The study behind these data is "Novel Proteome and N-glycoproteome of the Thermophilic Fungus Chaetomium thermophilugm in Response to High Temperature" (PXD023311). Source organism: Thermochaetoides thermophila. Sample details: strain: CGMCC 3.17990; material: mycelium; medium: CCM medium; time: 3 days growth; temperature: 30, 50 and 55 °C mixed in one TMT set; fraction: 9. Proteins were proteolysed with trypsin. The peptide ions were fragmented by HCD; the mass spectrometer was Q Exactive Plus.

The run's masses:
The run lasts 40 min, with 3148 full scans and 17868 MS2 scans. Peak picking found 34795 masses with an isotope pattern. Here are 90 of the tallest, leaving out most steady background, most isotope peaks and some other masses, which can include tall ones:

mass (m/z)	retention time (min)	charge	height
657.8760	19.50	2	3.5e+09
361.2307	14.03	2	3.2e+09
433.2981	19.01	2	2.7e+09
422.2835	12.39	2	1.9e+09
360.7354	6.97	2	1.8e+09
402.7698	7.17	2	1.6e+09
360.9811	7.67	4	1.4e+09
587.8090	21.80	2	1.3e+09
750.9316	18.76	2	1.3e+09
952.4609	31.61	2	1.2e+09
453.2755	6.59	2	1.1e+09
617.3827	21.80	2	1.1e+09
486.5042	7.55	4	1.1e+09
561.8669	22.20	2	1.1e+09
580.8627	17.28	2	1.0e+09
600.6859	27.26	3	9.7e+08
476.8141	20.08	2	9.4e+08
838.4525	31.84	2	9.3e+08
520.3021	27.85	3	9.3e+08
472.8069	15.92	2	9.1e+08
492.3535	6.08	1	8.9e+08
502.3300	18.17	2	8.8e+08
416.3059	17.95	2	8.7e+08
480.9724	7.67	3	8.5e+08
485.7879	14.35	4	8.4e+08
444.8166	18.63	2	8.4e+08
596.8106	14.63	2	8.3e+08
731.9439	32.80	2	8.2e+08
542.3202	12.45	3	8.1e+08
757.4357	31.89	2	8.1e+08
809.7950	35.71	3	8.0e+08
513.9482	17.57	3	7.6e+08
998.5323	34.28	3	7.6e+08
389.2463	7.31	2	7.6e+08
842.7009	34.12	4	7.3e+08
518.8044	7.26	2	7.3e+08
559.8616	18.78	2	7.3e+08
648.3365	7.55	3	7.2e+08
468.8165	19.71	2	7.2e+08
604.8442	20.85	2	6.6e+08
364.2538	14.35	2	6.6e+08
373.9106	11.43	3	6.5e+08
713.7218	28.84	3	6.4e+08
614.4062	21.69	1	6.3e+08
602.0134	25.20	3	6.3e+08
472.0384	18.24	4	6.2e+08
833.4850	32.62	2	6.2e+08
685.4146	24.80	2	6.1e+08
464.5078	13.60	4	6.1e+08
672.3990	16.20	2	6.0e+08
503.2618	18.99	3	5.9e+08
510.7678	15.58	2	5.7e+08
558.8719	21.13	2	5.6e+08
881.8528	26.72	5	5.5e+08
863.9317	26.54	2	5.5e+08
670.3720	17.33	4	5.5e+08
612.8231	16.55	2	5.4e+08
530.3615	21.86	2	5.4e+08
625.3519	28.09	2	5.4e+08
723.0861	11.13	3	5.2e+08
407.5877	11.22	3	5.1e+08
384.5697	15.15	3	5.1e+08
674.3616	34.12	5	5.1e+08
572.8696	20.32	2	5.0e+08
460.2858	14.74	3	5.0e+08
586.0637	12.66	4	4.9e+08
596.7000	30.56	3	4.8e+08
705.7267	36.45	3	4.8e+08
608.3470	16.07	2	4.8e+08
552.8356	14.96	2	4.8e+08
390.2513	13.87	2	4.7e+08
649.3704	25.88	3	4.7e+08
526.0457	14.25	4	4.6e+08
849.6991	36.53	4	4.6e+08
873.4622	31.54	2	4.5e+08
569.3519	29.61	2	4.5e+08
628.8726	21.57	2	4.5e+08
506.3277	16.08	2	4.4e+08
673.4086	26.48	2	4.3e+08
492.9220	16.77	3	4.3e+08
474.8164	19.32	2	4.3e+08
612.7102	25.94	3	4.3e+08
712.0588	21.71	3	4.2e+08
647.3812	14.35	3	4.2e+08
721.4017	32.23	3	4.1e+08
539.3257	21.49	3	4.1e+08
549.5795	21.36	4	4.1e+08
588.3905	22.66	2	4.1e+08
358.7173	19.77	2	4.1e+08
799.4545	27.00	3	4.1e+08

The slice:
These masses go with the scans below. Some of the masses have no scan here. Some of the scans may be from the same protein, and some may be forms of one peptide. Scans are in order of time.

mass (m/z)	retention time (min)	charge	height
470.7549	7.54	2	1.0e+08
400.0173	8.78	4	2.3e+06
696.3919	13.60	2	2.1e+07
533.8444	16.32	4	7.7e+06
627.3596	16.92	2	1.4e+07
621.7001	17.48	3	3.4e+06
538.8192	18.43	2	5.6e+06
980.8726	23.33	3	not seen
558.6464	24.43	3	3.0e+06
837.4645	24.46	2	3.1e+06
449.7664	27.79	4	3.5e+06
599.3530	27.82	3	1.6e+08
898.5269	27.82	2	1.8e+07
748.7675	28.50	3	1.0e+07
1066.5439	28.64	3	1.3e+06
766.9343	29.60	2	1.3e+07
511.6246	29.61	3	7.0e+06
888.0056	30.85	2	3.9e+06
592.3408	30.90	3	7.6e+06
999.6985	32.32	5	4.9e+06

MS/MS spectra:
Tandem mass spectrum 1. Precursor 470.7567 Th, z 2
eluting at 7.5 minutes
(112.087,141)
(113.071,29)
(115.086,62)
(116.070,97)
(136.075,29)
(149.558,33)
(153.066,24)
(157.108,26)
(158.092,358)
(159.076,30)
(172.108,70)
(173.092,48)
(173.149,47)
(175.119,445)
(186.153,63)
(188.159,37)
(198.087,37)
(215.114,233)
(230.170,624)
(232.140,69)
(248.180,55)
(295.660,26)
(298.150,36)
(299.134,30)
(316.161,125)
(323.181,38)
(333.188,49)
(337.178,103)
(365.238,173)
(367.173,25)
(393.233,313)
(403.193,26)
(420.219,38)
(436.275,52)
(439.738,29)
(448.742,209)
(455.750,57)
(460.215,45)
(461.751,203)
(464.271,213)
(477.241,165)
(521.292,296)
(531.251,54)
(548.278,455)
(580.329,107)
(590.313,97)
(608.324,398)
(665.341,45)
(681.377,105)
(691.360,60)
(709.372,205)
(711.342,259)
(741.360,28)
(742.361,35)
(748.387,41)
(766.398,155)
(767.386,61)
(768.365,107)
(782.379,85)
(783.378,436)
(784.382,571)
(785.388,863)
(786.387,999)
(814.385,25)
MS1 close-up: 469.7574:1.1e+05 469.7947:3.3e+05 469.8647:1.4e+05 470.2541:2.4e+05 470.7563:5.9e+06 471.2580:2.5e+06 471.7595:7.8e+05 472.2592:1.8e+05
Ions assigned:
112.087: imm R-NH3
136.075: imm Y
157.108: y1-H2O
158.092: y1-NH3
159.076: internal TG
175.119: y1
215.114: y2-NH3
230.170: tag ion
232.140: y2
316.161: y3-NH3
333.188: y3
365.238: a1
393.233: b1
403.193: y4-NH3
420.219: y4
436.275: a2
460.215: y5-NH3
461.751: p-H2O²⁺
464.271: b2
477.241: y5
521.292: b3
531.251: y6-NH3
548.278: y6
580.329: a4
590.313: b4-H2O
608.324: b4
681.377: a5
691.360: b5-H2O
709.372: b5
748.387: b6-H2O
766.398: b6
Best hit: (+229.16)-YAGSTGR, confident
Protein: Large ribosomal subunit protein uL22 (CTHT_0067970, G0SGY1, Chaetomium thermophilum)

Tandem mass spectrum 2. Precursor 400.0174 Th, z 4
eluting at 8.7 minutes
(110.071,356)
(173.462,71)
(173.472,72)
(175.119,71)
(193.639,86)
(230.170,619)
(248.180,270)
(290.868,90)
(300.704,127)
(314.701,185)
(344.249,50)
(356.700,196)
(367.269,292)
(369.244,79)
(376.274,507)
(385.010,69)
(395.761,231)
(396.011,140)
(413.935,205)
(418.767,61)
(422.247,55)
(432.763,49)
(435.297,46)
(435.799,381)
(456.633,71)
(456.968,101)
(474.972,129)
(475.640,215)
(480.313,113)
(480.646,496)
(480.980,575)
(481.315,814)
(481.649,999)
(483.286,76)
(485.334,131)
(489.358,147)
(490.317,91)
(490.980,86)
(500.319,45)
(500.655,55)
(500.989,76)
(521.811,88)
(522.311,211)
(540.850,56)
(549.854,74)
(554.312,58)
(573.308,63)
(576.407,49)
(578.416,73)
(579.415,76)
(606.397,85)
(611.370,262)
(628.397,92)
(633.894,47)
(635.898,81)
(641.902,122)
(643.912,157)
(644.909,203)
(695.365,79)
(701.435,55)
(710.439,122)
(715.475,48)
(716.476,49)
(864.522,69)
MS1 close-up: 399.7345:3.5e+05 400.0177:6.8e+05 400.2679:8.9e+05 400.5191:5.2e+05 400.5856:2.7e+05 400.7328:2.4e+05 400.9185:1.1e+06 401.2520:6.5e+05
Ions assigned:
110.071: imm H
193.639: b1²⁺
230.170: tag ion
290.868: y3³⁺
314.701: b3²⁺
367.269: y2²⁺
376.274: y1
395.761: p-NH3⁴⁺
396.011: p-NH3⁴⁺ 13C
432.763: b5²⁺
435.799: y3²⁺
485.334: y4²⁺
540.850: y5-H2O²⁺
549.854: y5²⁺
606.397: y6²⁺
611.370: b3-NH3
628.397: b3
710.439: b4-NH3
864.522: b5
Best hit: (+229.16)-RLEVHK(+229.16)K(+229.16), confident
Protein: Ribosome recycling factor domain-containing protein (CTHT_0057350, G0SCI5, Chaetomium thermophilum)

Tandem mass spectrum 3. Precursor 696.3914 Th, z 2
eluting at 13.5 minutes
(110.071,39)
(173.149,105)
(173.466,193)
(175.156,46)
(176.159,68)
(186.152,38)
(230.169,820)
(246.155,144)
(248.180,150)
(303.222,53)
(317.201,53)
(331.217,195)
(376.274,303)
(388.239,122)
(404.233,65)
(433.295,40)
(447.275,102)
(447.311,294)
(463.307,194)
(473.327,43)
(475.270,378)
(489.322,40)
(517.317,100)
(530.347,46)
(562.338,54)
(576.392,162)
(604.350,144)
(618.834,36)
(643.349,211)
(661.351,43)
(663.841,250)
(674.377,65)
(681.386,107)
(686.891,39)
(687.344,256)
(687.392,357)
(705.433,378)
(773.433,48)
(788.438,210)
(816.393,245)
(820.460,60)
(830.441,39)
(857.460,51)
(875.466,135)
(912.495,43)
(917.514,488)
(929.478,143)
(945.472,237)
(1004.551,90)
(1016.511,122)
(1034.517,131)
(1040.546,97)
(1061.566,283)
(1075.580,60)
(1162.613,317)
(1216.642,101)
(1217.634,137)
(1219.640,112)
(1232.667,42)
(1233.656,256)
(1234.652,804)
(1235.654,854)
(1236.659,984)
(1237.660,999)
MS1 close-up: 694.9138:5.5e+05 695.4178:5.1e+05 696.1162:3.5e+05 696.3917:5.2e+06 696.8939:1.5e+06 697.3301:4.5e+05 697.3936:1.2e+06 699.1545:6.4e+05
Ions assigned:
230.169: tag ion
303.222: a1
331.217: b1
376.274: y1
388.239: b2
447.275: a3
463.307: y2
475.270: b3
576.392: y3
687.344: b5
687.392: p-H2O²⁺
705.433: y4
816.393: b6
820.460: y5
917.514: y6
929.478: b7
1004.551: y7
1016.511: b8
1061.566: y8
Best hit: (+229.16)-TGSPDELSK(+229.16), confident
Protein: Large ribosomal subunit protein mL38 (CTHT_0028920, G0S7V2, Chaetomium thermophilum)

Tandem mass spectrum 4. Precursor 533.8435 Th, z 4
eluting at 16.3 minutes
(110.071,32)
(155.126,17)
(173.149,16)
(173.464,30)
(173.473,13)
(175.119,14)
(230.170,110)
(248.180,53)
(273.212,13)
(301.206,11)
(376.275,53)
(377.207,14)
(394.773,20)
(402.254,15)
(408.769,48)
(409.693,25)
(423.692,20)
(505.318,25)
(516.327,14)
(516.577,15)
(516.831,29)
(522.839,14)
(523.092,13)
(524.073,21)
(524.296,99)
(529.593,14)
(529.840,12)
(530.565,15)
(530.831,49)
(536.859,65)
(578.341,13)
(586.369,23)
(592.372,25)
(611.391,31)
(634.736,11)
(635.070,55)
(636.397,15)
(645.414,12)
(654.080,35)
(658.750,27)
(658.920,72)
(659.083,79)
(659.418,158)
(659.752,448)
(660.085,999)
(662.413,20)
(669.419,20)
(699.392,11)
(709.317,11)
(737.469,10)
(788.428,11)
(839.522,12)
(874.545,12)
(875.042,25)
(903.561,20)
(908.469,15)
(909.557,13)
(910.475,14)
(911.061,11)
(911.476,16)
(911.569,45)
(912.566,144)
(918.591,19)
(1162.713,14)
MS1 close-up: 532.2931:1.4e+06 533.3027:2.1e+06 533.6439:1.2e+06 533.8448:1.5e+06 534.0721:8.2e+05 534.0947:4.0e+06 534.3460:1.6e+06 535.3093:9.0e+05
Ions assigned:
230.170: tag ion
273.212: a1
301.206: b1
376.275: y1
402.254: b2
408.769: b4²⁺
505.318: y2
529.593: p-NH3⁴⁺
529.840: p-NH3⁴⁺ 13C
530.831: b6²⁺
536.859: y5²⁺
586.369: b10³⁺
611.391: y10³⁺
658.920: y7²⁺
Best hit: (+229.16)-ATGK(+229.16)PFPIK(+229.16)EK(+229.16), fairly confident
Protein: Uncharacterized protein (CTHT_0035080, G0S6P1, Chaetomium thermophilum)

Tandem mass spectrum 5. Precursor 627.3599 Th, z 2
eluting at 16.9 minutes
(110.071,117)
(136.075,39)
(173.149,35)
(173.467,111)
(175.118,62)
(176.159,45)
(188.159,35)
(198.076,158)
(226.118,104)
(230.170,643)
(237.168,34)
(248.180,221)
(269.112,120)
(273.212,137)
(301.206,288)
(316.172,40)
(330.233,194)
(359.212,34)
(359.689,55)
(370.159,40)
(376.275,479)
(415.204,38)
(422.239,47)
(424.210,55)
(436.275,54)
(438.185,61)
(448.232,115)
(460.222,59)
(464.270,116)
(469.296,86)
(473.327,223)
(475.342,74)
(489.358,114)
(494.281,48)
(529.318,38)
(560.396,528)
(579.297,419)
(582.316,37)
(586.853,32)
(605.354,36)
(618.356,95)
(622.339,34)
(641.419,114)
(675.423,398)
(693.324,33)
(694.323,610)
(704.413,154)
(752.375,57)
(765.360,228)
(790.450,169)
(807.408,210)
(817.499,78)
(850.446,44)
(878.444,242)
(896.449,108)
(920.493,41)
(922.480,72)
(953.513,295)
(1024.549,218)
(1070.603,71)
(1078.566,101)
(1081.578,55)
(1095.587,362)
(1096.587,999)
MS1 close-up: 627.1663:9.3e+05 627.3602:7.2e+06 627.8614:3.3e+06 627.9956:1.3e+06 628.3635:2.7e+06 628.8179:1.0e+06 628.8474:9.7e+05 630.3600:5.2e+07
Ions assigned:
136.075: imm Y
230.170: tag ion
273.212: a1
301.206: b1
376.275: y1
436.275: a2
464.270: b2
489.358: y2
560.396: y3
579.297: b3
618.356: p-H2O²⁺
675.423: y4
694.323: b4
765.360: b5
790.450: y5
850.446: a6
878.444: b6
953.513: y6
Best hit: (+229.16)-AYDDALK(+229.16), confident
Protein: E3 ubiquitin-protein ligase CHIP (CTHT_0036200, G0S7A9, Chaetomium thermophilum)

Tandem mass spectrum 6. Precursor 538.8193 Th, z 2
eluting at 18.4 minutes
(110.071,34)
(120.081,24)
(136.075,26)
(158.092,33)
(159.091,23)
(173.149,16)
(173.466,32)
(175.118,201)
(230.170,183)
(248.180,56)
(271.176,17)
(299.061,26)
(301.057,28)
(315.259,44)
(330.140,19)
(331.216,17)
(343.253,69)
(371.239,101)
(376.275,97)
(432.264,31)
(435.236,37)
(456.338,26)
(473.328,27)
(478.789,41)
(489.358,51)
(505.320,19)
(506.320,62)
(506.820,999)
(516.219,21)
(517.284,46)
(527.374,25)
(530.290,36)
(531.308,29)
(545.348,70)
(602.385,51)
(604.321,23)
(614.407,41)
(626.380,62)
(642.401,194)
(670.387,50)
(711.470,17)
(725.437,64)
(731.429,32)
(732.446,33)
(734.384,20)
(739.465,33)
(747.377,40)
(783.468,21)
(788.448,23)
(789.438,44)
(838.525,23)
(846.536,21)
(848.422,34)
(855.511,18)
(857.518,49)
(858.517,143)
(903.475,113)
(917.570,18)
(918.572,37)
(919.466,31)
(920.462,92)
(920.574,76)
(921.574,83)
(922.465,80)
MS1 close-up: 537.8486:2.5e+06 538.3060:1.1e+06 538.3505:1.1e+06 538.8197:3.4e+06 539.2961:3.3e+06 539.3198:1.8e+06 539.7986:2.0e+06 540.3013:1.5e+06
Ions assigned:
158.092: y1-NH3
175.118: y1
230.170: tag ion
271.176: y2-NH3
315.259: a1
343.253: b1
371.239: y3-CH4SO
435.236: y3
456.338: b2
506.820: p-CH4SO²⁺
527.374: b3
614.407: a4
642.401: b4
670.387: y6-CH4SO
725.437: b5-CH4SO
734.384: y6
789.438: b5
838.525: b6-CH4SO
Best hit: (+229.16)-IIADM(+15.99)IR, confident
Protein: Uncharacterized protein (CTHT_0035080, G0S6P1, Chaetomium thermophilum)
Likely interfering peptide: (+229.16)-TTIWGDR [z=2] - b2 432.264, b3 545.348, b4 731.429, y6 747.377, b5 788.448, b6 903.475

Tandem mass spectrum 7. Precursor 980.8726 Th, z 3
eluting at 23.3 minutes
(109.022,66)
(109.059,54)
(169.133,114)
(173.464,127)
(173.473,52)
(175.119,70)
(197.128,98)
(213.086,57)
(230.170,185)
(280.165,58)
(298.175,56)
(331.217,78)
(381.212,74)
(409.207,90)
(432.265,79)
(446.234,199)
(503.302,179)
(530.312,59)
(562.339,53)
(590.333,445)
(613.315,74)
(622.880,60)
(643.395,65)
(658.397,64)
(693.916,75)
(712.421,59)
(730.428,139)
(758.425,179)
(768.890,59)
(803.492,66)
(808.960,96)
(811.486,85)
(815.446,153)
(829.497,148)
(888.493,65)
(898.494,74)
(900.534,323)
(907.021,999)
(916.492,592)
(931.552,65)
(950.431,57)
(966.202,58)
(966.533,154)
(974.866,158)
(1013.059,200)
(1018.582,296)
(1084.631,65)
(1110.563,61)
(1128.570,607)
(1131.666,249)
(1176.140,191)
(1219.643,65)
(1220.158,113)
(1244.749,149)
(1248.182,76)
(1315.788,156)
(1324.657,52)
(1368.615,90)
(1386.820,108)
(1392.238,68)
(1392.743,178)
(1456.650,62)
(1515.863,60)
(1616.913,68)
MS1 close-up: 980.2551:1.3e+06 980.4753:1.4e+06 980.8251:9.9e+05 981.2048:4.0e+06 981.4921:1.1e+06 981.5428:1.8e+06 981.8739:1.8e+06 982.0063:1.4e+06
Ions assigned:
169.133: internal PV-CO
175.119: y1
197.128: internal PV
213.086: internal PD
230.170: tag ion
280.165: internal PVT-H2O
298.175: internal PVT
331.217: b1
409.207: internal PDPV
432.265: b2
446.234: y4
503.302: b3
562.339: a4
590.333: b4
622.880: y9²⁺
658.397: y10²⁺
693.916: y11²⁺
730.428: a6
758.425: b6
803.492: y5
808.960: y13²⁺
815.446: b7
888.493: a8
907.021: y15²⁺
916.492: b8
931.552: y6
974.866: p-H2O³⁺
1013.059: y17²⁺
1018.582: y7
1110.563: b10-H2O
1128.570: b10
1131.666: y8
1176.140: y21²⁺
1244.749: y9
1248.182: b21²⁺
1315.788: y10
1386.820: y11
1515.863: y12
1616.913: y13
Best hit: (+229.16)-TTASPAGTPDPVTEAALLSQK(+229.16)PSSR, confident
Protein: Large ribosomal subunit protein mL38 (CTHT_0028920, G0S7V2, Chaetomium thermophilum)

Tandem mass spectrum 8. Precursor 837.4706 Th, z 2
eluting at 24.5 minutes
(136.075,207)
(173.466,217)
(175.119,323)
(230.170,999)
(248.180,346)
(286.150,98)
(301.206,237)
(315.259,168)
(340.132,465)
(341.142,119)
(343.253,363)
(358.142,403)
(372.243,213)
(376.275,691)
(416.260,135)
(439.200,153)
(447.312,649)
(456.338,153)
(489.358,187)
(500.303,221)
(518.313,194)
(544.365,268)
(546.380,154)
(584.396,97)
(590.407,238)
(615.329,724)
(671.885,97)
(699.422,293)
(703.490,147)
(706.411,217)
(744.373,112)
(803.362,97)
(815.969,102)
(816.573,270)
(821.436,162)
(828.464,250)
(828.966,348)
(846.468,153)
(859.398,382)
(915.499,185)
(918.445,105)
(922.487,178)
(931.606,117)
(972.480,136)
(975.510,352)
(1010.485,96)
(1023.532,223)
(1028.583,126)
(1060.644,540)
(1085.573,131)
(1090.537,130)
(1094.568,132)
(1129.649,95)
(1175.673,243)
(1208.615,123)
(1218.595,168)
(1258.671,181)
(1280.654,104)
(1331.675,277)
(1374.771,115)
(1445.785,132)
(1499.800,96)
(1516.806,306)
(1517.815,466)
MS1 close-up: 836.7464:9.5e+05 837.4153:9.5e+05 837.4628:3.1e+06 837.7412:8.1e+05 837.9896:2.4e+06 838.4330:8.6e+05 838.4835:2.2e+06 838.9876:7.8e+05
Ions assigned:
175.119: y1
230.170: tag ion
286.150: y2-NH3
315.259: a1
343.253: b1
416.260: y3
456.338: b2
584.396: b3
699.422: b4
828.464: b5
846.468: y7
915.499: b6
975.510: y8
1028.583: b7
1090.537: y9
1218.595: y10
1258.671: b9
1331.675: y11
1499.800: b11
Best hit: (+229.16)-LLQDESLTEIQR, fairly confident
Protein: E3 ubiquitin-protein ligase CHIP (CTHT_0036200, G0S7A9, Chaetomium thermophilum)

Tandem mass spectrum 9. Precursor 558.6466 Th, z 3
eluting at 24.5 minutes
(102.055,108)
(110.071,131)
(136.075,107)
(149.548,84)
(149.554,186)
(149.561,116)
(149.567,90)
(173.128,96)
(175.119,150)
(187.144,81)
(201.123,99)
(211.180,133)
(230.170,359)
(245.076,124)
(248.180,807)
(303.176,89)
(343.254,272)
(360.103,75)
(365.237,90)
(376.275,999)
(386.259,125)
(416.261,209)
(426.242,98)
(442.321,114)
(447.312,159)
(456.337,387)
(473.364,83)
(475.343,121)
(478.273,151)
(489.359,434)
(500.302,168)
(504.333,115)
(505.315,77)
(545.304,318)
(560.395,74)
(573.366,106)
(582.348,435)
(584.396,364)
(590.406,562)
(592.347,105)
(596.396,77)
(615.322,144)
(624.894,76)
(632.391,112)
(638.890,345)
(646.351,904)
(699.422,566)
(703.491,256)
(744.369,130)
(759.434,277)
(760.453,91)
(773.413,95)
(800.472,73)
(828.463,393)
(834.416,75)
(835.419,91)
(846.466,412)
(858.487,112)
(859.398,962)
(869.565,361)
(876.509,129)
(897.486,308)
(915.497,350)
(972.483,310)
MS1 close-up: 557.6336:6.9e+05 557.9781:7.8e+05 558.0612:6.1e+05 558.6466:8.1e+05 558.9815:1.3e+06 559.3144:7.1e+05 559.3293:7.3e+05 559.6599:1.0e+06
Same neutral mass as scan 8, at another charge and at about the same time. Shared peaks include scan 8's b2, b3, b4, b5, b6, y1, y3 and y7.
Ions assigned:
102.055: imm E
175.119: y1
230.170: tag ion
303.176: y2
343.254: b1
416.261: y3
456.337: b2
545.304: y4
584.396: b3
646.351: y5
699.422: b4
759.434: y6
800.472: a5
828.463: b5
846.466: y7
897.486: b6-H2O
915.497: b6
Best hit: (+229.16)-LLQDESLTEIQR, confident
Protein: E3 ubiquitin-protein ligase CHIP (CTHT_0036200, G0S7A9, Chaetomium thermophilum)

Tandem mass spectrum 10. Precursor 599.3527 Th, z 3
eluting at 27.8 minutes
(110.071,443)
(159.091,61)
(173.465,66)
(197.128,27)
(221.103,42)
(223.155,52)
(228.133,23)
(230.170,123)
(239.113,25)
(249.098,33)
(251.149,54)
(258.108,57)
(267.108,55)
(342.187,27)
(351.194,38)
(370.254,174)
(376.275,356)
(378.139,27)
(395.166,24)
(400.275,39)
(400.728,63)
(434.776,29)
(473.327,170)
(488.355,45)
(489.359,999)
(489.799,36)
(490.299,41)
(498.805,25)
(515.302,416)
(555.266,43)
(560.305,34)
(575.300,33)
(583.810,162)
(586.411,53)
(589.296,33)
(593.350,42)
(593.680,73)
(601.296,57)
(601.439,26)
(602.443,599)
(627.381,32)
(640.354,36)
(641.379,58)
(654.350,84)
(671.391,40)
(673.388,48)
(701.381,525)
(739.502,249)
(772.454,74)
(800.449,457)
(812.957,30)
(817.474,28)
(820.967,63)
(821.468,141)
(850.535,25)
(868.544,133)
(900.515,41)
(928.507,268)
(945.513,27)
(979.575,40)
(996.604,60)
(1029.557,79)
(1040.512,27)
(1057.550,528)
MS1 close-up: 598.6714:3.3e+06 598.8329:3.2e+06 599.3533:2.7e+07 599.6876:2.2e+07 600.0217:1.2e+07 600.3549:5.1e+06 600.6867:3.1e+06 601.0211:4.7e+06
Ions assigned:
110.071: imm H
159.091: imm W
223.155: internal HI-CO
228.133: internal VQ
230.170: tag ion
239.113: internal EH-CO
249.098: internal EH-H2O
251.149: internal HI
258.108: internal QE
267.108: internal EH
370.254: y4²⁺
376.275: y1
395.166: internal QEH
400.275: b2
434.776: y5²⁺
489.359: y2
489.799: y6-H2O²⁺
490.299: y6-H2O²⁺ 13C
498.805: y6²⁺
515.302: b3
589.296: b8-NH3²⁺
593.350: p-H2O³⁺
593.680: p-NH3³⁺
602.443: y3
641.379: y8²⁺
654.350: b9²⁺
673.388: a4
701.381: b4
739.502: y4
772.454: a5
800.449: b5
850.535: y5-H2O
868.544: y5
900.515: a6
928.507: b6
979.575: y6-NH3
996.604: y6
1029.557: a7
1057.550: b7
Best hit: (+229.16)-GIDWVQEHILK(+229.16), confident
Protein: Uncharacterized protein (CTHT_0035080, G0S6P1, Chaetomium thermophilum)

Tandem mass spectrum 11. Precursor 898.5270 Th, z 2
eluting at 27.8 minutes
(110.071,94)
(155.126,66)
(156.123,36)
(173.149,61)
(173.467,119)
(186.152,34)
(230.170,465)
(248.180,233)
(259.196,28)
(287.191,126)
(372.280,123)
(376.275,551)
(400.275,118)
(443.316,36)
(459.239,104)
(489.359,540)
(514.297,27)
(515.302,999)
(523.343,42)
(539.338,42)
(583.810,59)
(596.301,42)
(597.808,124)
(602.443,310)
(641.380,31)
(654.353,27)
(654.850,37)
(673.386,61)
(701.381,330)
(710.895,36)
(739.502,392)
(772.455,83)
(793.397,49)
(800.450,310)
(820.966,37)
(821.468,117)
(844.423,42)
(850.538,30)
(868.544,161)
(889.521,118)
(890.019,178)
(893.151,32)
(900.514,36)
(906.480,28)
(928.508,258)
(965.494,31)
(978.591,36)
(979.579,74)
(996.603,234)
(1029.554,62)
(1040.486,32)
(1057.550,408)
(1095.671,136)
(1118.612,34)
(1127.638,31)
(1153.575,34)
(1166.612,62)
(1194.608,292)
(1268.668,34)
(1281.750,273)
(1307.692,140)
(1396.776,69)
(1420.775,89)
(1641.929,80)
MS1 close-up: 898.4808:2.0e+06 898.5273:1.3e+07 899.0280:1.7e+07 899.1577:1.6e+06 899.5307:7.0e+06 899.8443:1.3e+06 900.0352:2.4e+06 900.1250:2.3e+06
Same neutral mass as scan 10, in a different charge state and at about the same time. The peaks in common include that scan's b9²⁺, y1, y2, y3, y4, y5, y6 and y8²⁺.
Ions assigned:
110.071: imm H
230.170: tag ion
259.196: a1
287.191: b1
372.280: a2
376.275: y1
400.275: b2
489.359: y2
515.302: b3
539.338: y7-H2O²⁺
597.808: b8²⁺
602.443: y3
641.380: y8²⁺
654.353: b9²⁺
654.850: b9²⁺ 13C
673.386: a4
701.381: b4
710.895: b10²⁺
739.502: y4
772.455: a5
800.450: b5
850.538: y5-H2O
868.544: y5
889.521: p-H2O²⁺
890.019: p-NH3²⁺
900.514: a6
928.508: b6
978.591: y6-H2O
979.579: y6-NH3
996.603: y6
1029.554: a7
1057.550: b7
1095.671: y7
1166.612: a8
1194.608: b8
1281.750: y8
1307.692: b9
1396.776: y9
1420.775: b10
Best hit: (+229.16)-GIDWVQEHILK(+229.16), confident
Protein: Uncharacterized protein (CTHT_0035080, G0S6P1, Chaetomium thermophilum)

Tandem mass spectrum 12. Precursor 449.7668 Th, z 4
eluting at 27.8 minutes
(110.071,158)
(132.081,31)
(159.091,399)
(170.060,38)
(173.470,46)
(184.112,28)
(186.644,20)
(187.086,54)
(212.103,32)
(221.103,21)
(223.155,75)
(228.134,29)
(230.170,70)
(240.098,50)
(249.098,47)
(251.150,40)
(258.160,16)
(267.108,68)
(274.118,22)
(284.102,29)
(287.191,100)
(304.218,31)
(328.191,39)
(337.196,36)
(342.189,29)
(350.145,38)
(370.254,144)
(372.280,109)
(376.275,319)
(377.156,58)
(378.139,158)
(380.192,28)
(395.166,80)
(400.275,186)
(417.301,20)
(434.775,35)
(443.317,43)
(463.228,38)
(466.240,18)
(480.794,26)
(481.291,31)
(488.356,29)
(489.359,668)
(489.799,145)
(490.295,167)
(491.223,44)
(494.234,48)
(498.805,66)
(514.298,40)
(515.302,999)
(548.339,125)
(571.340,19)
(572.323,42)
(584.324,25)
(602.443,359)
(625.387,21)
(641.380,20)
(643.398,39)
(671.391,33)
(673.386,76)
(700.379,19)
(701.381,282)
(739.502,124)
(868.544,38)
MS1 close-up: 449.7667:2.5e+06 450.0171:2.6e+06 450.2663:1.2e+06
The same neutral mass as scan 11, in a different charge state and at about the same time. The peaks in common include scan 11's b3, b4, y1, y2, y3, y4, y5 and y8²⁺.
Ions assigned:
110.071: imm H
159.091: imm W
223.155: internal HI-CO
228.134: internal VQ
230.170: tag ion
249.098: internal EH-H2O
251.150: internal HI
267.108: internal EH
287.191: b1
370.254: y4²⁺
372.280: a2
376.275: y1
377.156: internal QEH-H2O
380.192: internal EHI
395.166: internal QEH
400.275: b2
434.775: y5²⁺
489.359: y2
489.799: y6-H2O²⁺
490.295: y6-NH3²⁺
494.234: internal VQEH
498.805: y6²⁺
515.302: b3
548.339: y7²⁺
602.443: y3
641.380: y8²⁺
673.386: a4
701.381: b4
739.502: y4
868.544: y5
Best hit: (+229.16)-GIDWVQEHILK(+229.16), confident
Protein: Uncharacterized protein (CTHT_0035080, G0S6P1, Chaetomium thermophilum)

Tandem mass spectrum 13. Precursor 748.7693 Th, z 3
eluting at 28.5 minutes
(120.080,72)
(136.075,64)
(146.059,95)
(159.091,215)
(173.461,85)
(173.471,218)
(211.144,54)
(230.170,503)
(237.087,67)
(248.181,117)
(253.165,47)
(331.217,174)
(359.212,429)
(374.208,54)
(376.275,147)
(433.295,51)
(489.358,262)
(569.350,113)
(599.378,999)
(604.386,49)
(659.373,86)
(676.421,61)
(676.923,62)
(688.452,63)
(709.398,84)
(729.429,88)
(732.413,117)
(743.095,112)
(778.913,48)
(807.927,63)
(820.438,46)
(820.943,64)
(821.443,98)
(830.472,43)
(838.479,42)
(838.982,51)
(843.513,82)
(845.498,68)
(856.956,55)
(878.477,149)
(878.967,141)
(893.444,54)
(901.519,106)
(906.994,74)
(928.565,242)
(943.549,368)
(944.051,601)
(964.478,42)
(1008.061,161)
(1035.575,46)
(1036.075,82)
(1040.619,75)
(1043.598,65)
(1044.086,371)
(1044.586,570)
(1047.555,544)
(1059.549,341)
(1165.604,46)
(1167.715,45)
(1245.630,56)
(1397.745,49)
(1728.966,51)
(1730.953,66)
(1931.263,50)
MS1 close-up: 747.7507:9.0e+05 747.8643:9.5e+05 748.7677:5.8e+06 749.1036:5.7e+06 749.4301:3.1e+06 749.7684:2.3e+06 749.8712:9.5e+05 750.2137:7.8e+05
Ions assigned:
136.075: imm Y
211.144: internal PL
230.170: tag ion
331.217: a1
359.212: b1
374.208: internal PLY
376.275: y1
489.358: y2
569.350: b3
599.378: y8²⁺
604.386: y3
732.413: b4
743.095: p-NH3³⁺
838.479: y12²⁺
838.982: y12²⁺ 13C
845.498: b5
878.477: b13²⁺
928.565: y6
943.549: y14²⁺
944.051: y14²⁺ 13C
1047.555: b7
Best hit: (+229.16)-EPLYISDLRPNLDLK(+229.16), confident
Protein: E3 ubiquitin-protein ligase CHIP (CTHT_0036200, G0S7A9, Chaetomium thermophilum)

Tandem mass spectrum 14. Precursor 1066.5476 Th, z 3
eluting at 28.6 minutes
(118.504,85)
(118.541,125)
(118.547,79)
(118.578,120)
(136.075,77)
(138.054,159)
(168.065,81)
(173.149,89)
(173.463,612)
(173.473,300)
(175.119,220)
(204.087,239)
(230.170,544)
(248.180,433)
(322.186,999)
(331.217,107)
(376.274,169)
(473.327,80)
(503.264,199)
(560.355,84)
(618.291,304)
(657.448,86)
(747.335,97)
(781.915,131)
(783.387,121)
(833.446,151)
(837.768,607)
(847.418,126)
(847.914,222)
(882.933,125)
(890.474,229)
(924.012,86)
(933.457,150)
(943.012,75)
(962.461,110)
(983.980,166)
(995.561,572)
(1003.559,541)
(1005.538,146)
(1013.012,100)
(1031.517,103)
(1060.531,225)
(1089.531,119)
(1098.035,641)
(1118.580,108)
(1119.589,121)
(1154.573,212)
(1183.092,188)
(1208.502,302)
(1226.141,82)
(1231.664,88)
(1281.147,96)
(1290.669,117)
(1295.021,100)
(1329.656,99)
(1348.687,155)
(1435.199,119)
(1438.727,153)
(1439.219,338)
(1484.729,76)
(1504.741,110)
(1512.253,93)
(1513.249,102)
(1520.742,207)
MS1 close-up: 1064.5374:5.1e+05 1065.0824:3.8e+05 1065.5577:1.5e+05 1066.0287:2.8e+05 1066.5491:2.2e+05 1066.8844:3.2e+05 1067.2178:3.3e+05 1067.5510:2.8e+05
Ions assigned:
175.119: y1
230.170: tag ion
322.186: y2
331.217: b1
503.264: b3
618.291: b4
747.335: b5
783.387: b11²⁺
833.446: y7
847.418: b12²⁺
847.914: b12²⁺ 13C
882.933: b13²⁺
890.474: y8
933.457: b14²⁺
983.980: b15²⁺
995.561: y16²⁺
1003.559: y9
1031.517: b16-H2O²⁺
1060.531: p-H2O³⁺
1089.531: b17-NH3²⁺
1098.035: b17²⁺
1118.580: y10
1119.589: y10 13C
1154.573: b18²⁺
1183.092: b19²⁺
1208.502: b10
1226.141: y21²⁺
1231.664: y11
1281.147: b21²⁺
1290.669: y22²⁺
1438.727: b24²⁺
1439.219: b24²⁺ 13C
1512.253: b25²⁺
Best hit: (+229.16)-TGDDEATSSDK(+229.16)QATTIDIGPVLSDFR, confident
Protein: Ubiquitin carboxyl-terminal hydrolase (CTHT_0067960, G0SGY0, Chaetomium thermophilum)

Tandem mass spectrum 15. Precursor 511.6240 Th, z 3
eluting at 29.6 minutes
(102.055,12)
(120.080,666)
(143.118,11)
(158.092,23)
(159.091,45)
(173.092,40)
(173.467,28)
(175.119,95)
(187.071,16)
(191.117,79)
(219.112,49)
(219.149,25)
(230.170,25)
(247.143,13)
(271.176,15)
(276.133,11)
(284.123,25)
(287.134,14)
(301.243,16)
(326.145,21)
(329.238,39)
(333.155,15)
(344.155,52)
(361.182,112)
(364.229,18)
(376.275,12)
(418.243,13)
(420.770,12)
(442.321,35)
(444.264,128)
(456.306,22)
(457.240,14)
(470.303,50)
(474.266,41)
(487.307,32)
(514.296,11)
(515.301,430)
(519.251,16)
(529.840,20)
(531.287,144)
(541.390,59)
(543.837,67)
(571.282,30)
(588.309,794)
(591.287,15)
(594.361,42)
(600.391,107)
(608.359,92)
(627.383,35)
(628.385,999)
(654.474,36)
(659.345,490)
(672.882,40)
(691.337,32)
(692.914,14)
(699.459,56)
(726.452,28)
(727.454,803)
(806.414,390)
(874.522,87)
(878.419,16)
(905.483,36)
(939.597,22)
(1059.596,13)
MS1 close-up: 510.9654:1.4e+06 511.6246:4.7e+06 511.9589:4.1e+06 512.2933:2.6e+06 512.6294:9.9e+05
Ions assigned:
102.055: imm E
120.080: imm F
158.092: y1-NH3
175.119: y1
187.071: internal DA
191.117: internal FA-CO
219.112: internal FA
219.149: internal VF-CO
230.170: tag ion
247.143: internal VF
276.133: internal FAG
287.134: y2-NH3
301.243: a1
329.238: b1
333.155: internal FAGG
344.155: y3-NH3
361.182: y3
444.264: b2
457.240: y4-NH3
474.266: y4
487.307: a3
515.301: b3
531.287: y5
571.282: y6-NH3
588.309: y6
600.391: a4
628.385: b4
659.345: y7
699.459: a5
727.454: b5
806.414: y8
874.522: b6
905.483: y9
1059.596: b9
Best hit: (+229.16)-VDALVFAGGIGER, confident
Protein: Probable acetate kinase (CTHT_0010030, G0S0H4, Chaetomium thermophilum)
Likely interfering peptide: (+229.16)-VIVLWTANTER [z=3] - b2 442.321, y4 519.251, b3 541.390, b4 654.474, y6 691.337

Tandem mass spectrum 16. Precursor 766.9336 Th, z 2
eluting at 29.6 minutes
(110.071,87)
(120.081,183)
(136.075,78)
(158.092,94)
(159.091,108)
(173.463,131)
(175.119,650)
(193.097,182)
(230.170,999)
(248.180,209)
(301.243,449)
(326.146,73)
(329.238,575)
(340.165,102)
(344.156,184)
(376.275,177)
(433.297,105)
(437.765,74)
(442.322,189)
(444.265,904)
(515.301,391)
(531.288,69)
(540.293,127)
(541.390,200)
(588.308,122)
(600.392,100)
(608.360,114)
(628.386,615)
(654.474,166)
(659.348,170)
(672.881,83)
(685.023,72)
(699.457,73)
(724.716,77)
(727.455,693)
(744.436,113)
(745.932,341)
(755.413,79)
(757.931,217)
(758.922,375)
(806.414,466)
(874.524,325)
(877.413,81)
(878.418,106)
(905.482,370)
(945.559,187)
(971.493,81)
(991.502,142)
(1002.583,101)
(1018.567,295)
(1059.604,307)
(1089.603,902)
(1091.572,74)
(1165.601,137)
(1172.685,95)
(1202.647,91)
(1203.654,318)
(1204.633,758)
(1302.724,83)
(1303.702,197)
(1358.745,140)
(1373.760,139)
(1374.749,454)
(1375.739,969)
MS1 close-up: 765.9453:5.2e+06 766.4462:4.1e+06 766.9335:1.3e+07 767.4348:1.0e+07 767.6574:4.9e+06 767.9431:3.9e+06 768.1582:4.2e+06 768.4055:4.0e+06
Same neutral mass as scan 15, at another charge and at about the same time. Recurring here: that scan's b6, b9, y1, y5, y6, y7, y8 and y9.
Ions assigned:
120.081: imm F
158.092: y1-NH3
175.119: y1
230.170: tag ion
301.243: a1
329.238: b1
344.156: y3-NH3
444.265: b2
515.301: b3
531.288: y5
588.308: y6
600.392: a4
628.386: b4
659.348: y7
699.457: a5
727.455: b5
757.931: p-H2O²⁺
806.414: y8
874.524: b6
905.482: y9
945.559: b7
1002.583: b8
1018.567: y10
1059.604: b9
1089.603: y11
1172.685: b10
1204.633: y12
1358.745: b12
Best hit: (+229.16)-VDALVFAGGIGER, confident
Protein: Probable acetate kinase (CTHT_0010030, G0S0H4, Chaetomium thermophilum)
Likely interfering peptide: (+229.16)-VIVLWTANTER [z=2] - b2 442.322, b3 541.390, b4 654.474, y7 877.413, y10 1202.647

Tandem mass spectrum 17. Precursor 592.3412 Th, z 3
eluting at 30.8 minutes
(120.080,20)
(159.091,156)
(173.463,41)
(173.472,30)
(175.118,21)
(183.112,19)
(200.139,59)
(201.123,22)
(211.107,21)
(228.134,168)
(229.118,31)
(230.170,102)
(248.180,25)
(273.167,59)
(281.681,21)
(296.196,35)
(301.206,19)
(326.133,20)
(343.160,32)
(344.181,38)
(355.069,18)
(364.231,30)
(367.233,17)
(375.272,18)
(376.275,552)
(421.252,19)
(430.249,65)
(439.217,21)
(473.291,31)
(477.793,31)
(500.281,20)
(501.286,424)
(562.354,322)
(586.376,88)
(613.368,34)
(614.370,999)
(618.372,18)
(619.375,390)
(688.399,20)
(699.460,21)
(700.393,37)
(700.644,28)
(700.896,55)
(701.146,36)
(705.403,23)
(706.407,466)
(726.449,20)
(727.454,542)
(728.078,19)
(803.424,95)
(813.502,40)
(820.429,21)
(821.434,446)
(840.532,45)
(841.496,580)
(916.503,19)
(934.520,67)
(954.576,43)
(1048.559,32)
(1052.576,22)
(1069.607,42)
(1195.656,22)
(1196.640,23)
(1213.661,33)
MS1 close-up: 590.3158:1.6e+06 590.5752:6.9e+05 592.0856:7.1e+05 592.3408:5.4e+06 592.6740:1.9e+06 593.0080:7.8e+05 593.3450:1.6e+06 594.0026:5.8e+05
Ions assigned:
159.091: imm W
200.139: internal LN-CO
201.123: internal LD-CO
228.134: internal LN
229.118: internal LD
230.170: tag ion
273.167: y2-NH3²⁺
281.681: y2²⁺
301.206: b1
343.160: internal NLD
376.275: y1
430.249: b2
473.291: a3
501.286: b3
562.354: y2
586.376: a4
614.370: b4
619.375: y3
688.399: y4-H2O
699.460: a5
706.407: y4
727.454: b5
803.424: y5-H2O
813.502: a6
821.434: y5
841.496: b6
916.503: y6-H2O
934.520: y6
954.576: b7
1048.559: y7
1052.576: b8-NH3
1069.607: b8
1195.656: b10-H2O
1196.640: b10-NH3
1213.661: b10
Best hit: (+229.16)-AEAILNLDSGWK(+229.16), confident
Protein: Probable acetate kinase (CTHT_0010030, G0S0H4, Chaetomium thermophilum)

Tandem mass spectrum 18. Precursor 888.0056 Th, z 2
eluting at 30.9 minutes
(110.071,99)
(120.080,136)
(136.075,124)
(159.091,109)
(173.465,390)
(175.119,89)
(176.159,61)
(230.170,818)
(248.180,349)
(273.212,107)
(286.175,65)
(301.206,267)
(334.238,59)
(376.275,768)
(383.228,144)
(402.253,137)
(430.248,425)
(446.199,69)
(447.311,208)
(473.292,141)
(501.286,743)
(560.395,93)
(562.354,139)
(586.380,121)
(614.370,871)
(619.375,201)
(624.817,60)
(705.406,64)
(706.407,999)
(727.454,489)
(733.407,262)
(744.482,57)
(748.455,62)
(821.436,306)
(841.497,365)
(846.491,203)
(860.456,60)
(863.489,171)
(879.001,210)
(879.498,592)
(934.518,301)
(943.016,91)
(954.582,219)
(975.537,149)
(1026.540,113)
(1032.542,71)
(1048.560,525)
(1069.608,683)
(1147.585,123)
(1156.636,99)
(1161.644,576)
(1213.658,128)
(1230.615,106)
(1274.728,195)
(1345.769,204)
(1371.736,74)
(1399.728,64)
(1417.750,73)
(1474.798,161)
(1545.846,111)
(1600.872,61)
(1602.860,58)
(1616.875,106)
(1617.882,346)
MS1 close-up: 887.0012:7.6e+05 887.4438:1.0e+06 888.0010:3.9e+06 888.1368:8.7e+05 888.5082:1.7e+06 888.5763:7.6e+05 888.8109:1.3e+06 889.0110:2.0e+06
The same neutral mass as scan 17, in a different charge state and at about the same time. Recurring here: that scan's b10, y1, y2, y3, y4, y5, y6 and y7.
Ions assigned:
159.091: imm W
230.170: tag ion
273.212: a1
301.206: b1
376.275: y1
402.253: a2
430.248: b2
473.292: a3
501.286: b3
562.354: y2
614.370: b4
619.375: y3
706.407: y4
727.454: b5
821.436: y5
841.497: b6
879.001: p-H2O²⁺
879.498: p-NH3²⁺
934.518: y6
954.582: b7
1048.560: y7
1069.608: b8
1156.636: b9
1161.644: y8
1213.658: b10
1274.728: y9
1345.769: y10
1371.736: a11
1399.728: b11
1474.798: y11
Best hit: (+229.16)-AEAILNLDSGWK(+229.16), confident
Protein: Probable acetate kinase (CTHT_0010030, G0S0H4, Chaetomium thermophilum)

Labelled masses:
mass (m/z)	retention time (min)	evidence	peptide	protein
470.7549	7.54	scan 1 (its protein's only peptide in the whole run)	(+229.16)-YAGSTGR	Large ribosomal subunit protein uL22 (G0SGY1) (rests on one peptide)
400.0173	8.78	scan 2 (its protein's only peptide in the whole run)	(+229.16)-RLEVHK(+229.16)K(+229.16)	Ribosome recycling factor domain-containing protein (G0SCI5) (rests on one peptide)
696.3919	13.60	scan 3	(+229.16)-TGSPDELSK(+229.16)	Large ribosomal subunit protein mL38 (G0S7V2)
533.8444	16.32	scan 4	(+229.16)-ATGK(+229.16)PFPIK(+229.16)EK(+229.16)	Uncharacterized protein (G0S6P1)
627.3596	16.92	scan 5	(+229.16)-AYDDALK(+229.16)	E3 ubiquitin-protein ligase CHIP (G0S7A9)
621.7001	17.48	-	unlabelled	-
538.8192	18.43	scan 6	(+229.16)-IIADM(+15.99)IR	Uncharacterized protein (G0S6P1)
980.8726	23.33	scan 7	(+229.16)-TTASPAGTPDPVTEAALLSQK(+229.16)PSSR	Large ribosomal subunit protein mL38 (G0S7V2)
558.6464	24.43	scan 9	(+229.16)-LLQDESLTEIQR	E3 ubiquitin-protein ligase CHIP (G0S7A9)
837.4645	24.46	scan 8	(+229.16)-LLQDESLTEIQR	E3 ubiquitin-protein ligase CHIP (G0S7A9)
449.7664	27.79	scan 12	(+229.16)-GIDWVQEHILK(+229.16)	Uncharacterized protein (G0S6P1)
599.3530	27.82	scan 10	(+229.16)-GIDWVQEHILK(+229.16)	Uncharacterized protein (G0S6P1)
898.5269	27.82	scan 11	(+229.16)-GIDWVQEHILK(+229.16)	Uncharacterized protein (G0S6P1)
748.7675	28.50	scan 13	(+229.16)-EPLYISDLRPNLDLK(+229.16)	E3 ubiquitin-protein ligase CHIP (G0S7A9)
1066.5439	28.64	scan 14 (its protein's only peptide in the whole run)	(+229.16)-TGDDEATSSDK(+229.16)QATTIDIGPVLSDFR	Ubiquitin carboxyl-terminal hydrolase (G0SGY0) (rests on one peptide)
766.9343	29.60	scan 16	(+229.16)-VDALVFAGGIGER	Probable acetate kinase (G0S0H4)
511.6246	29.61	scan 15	(+229.16)-VDALVFAGGIGER	Probable acetate kinase (G0S0H4)
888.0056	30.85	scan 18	(+229.16)-AEAILNLDSGWK(+229.16)	Probable acetate kinase (G0S0H4)
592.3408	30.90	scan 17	(+229.16)-AEAILNLDSGWK(+229.16)	Probable acetate kinase (G0S0H4)
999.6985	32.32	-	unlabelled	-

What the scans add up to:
- Scans 3 and 7: 2 peptides of Large ribosomal subunit protein mL38 (CTHT_0028920, G0S7V2, Chaetomium thermophilum). These scans cover residues 52-76 and 83-91 of its 499 residues.
- Scans 4, 6, 10, 11 and 12: 3 peptides of Uncharacterized protein (CTHT_0035080, G0S6P1, Chaetomium thermophilum). These scans cover residues 63-73, 90-96 and 102-112 of its 135 residues.
- Scans 5, 8, 9 and 13: 3 peptides of E3 ubiquitin-protein ligase CHIP (CTHT_0036200, G0S7A9, Chaetomium thermophilum). These scans cover residues 87-93, 154-165 and 241-255 of its 271 residues.
- Scans 15, 16, 17 and 18: 2 peptides of Probable acetate kinase (CTHT_0010030, G0S0H4, Chaetomium thermophilum). These scans cover residues 290-301 and 348-360 of its 431 residues.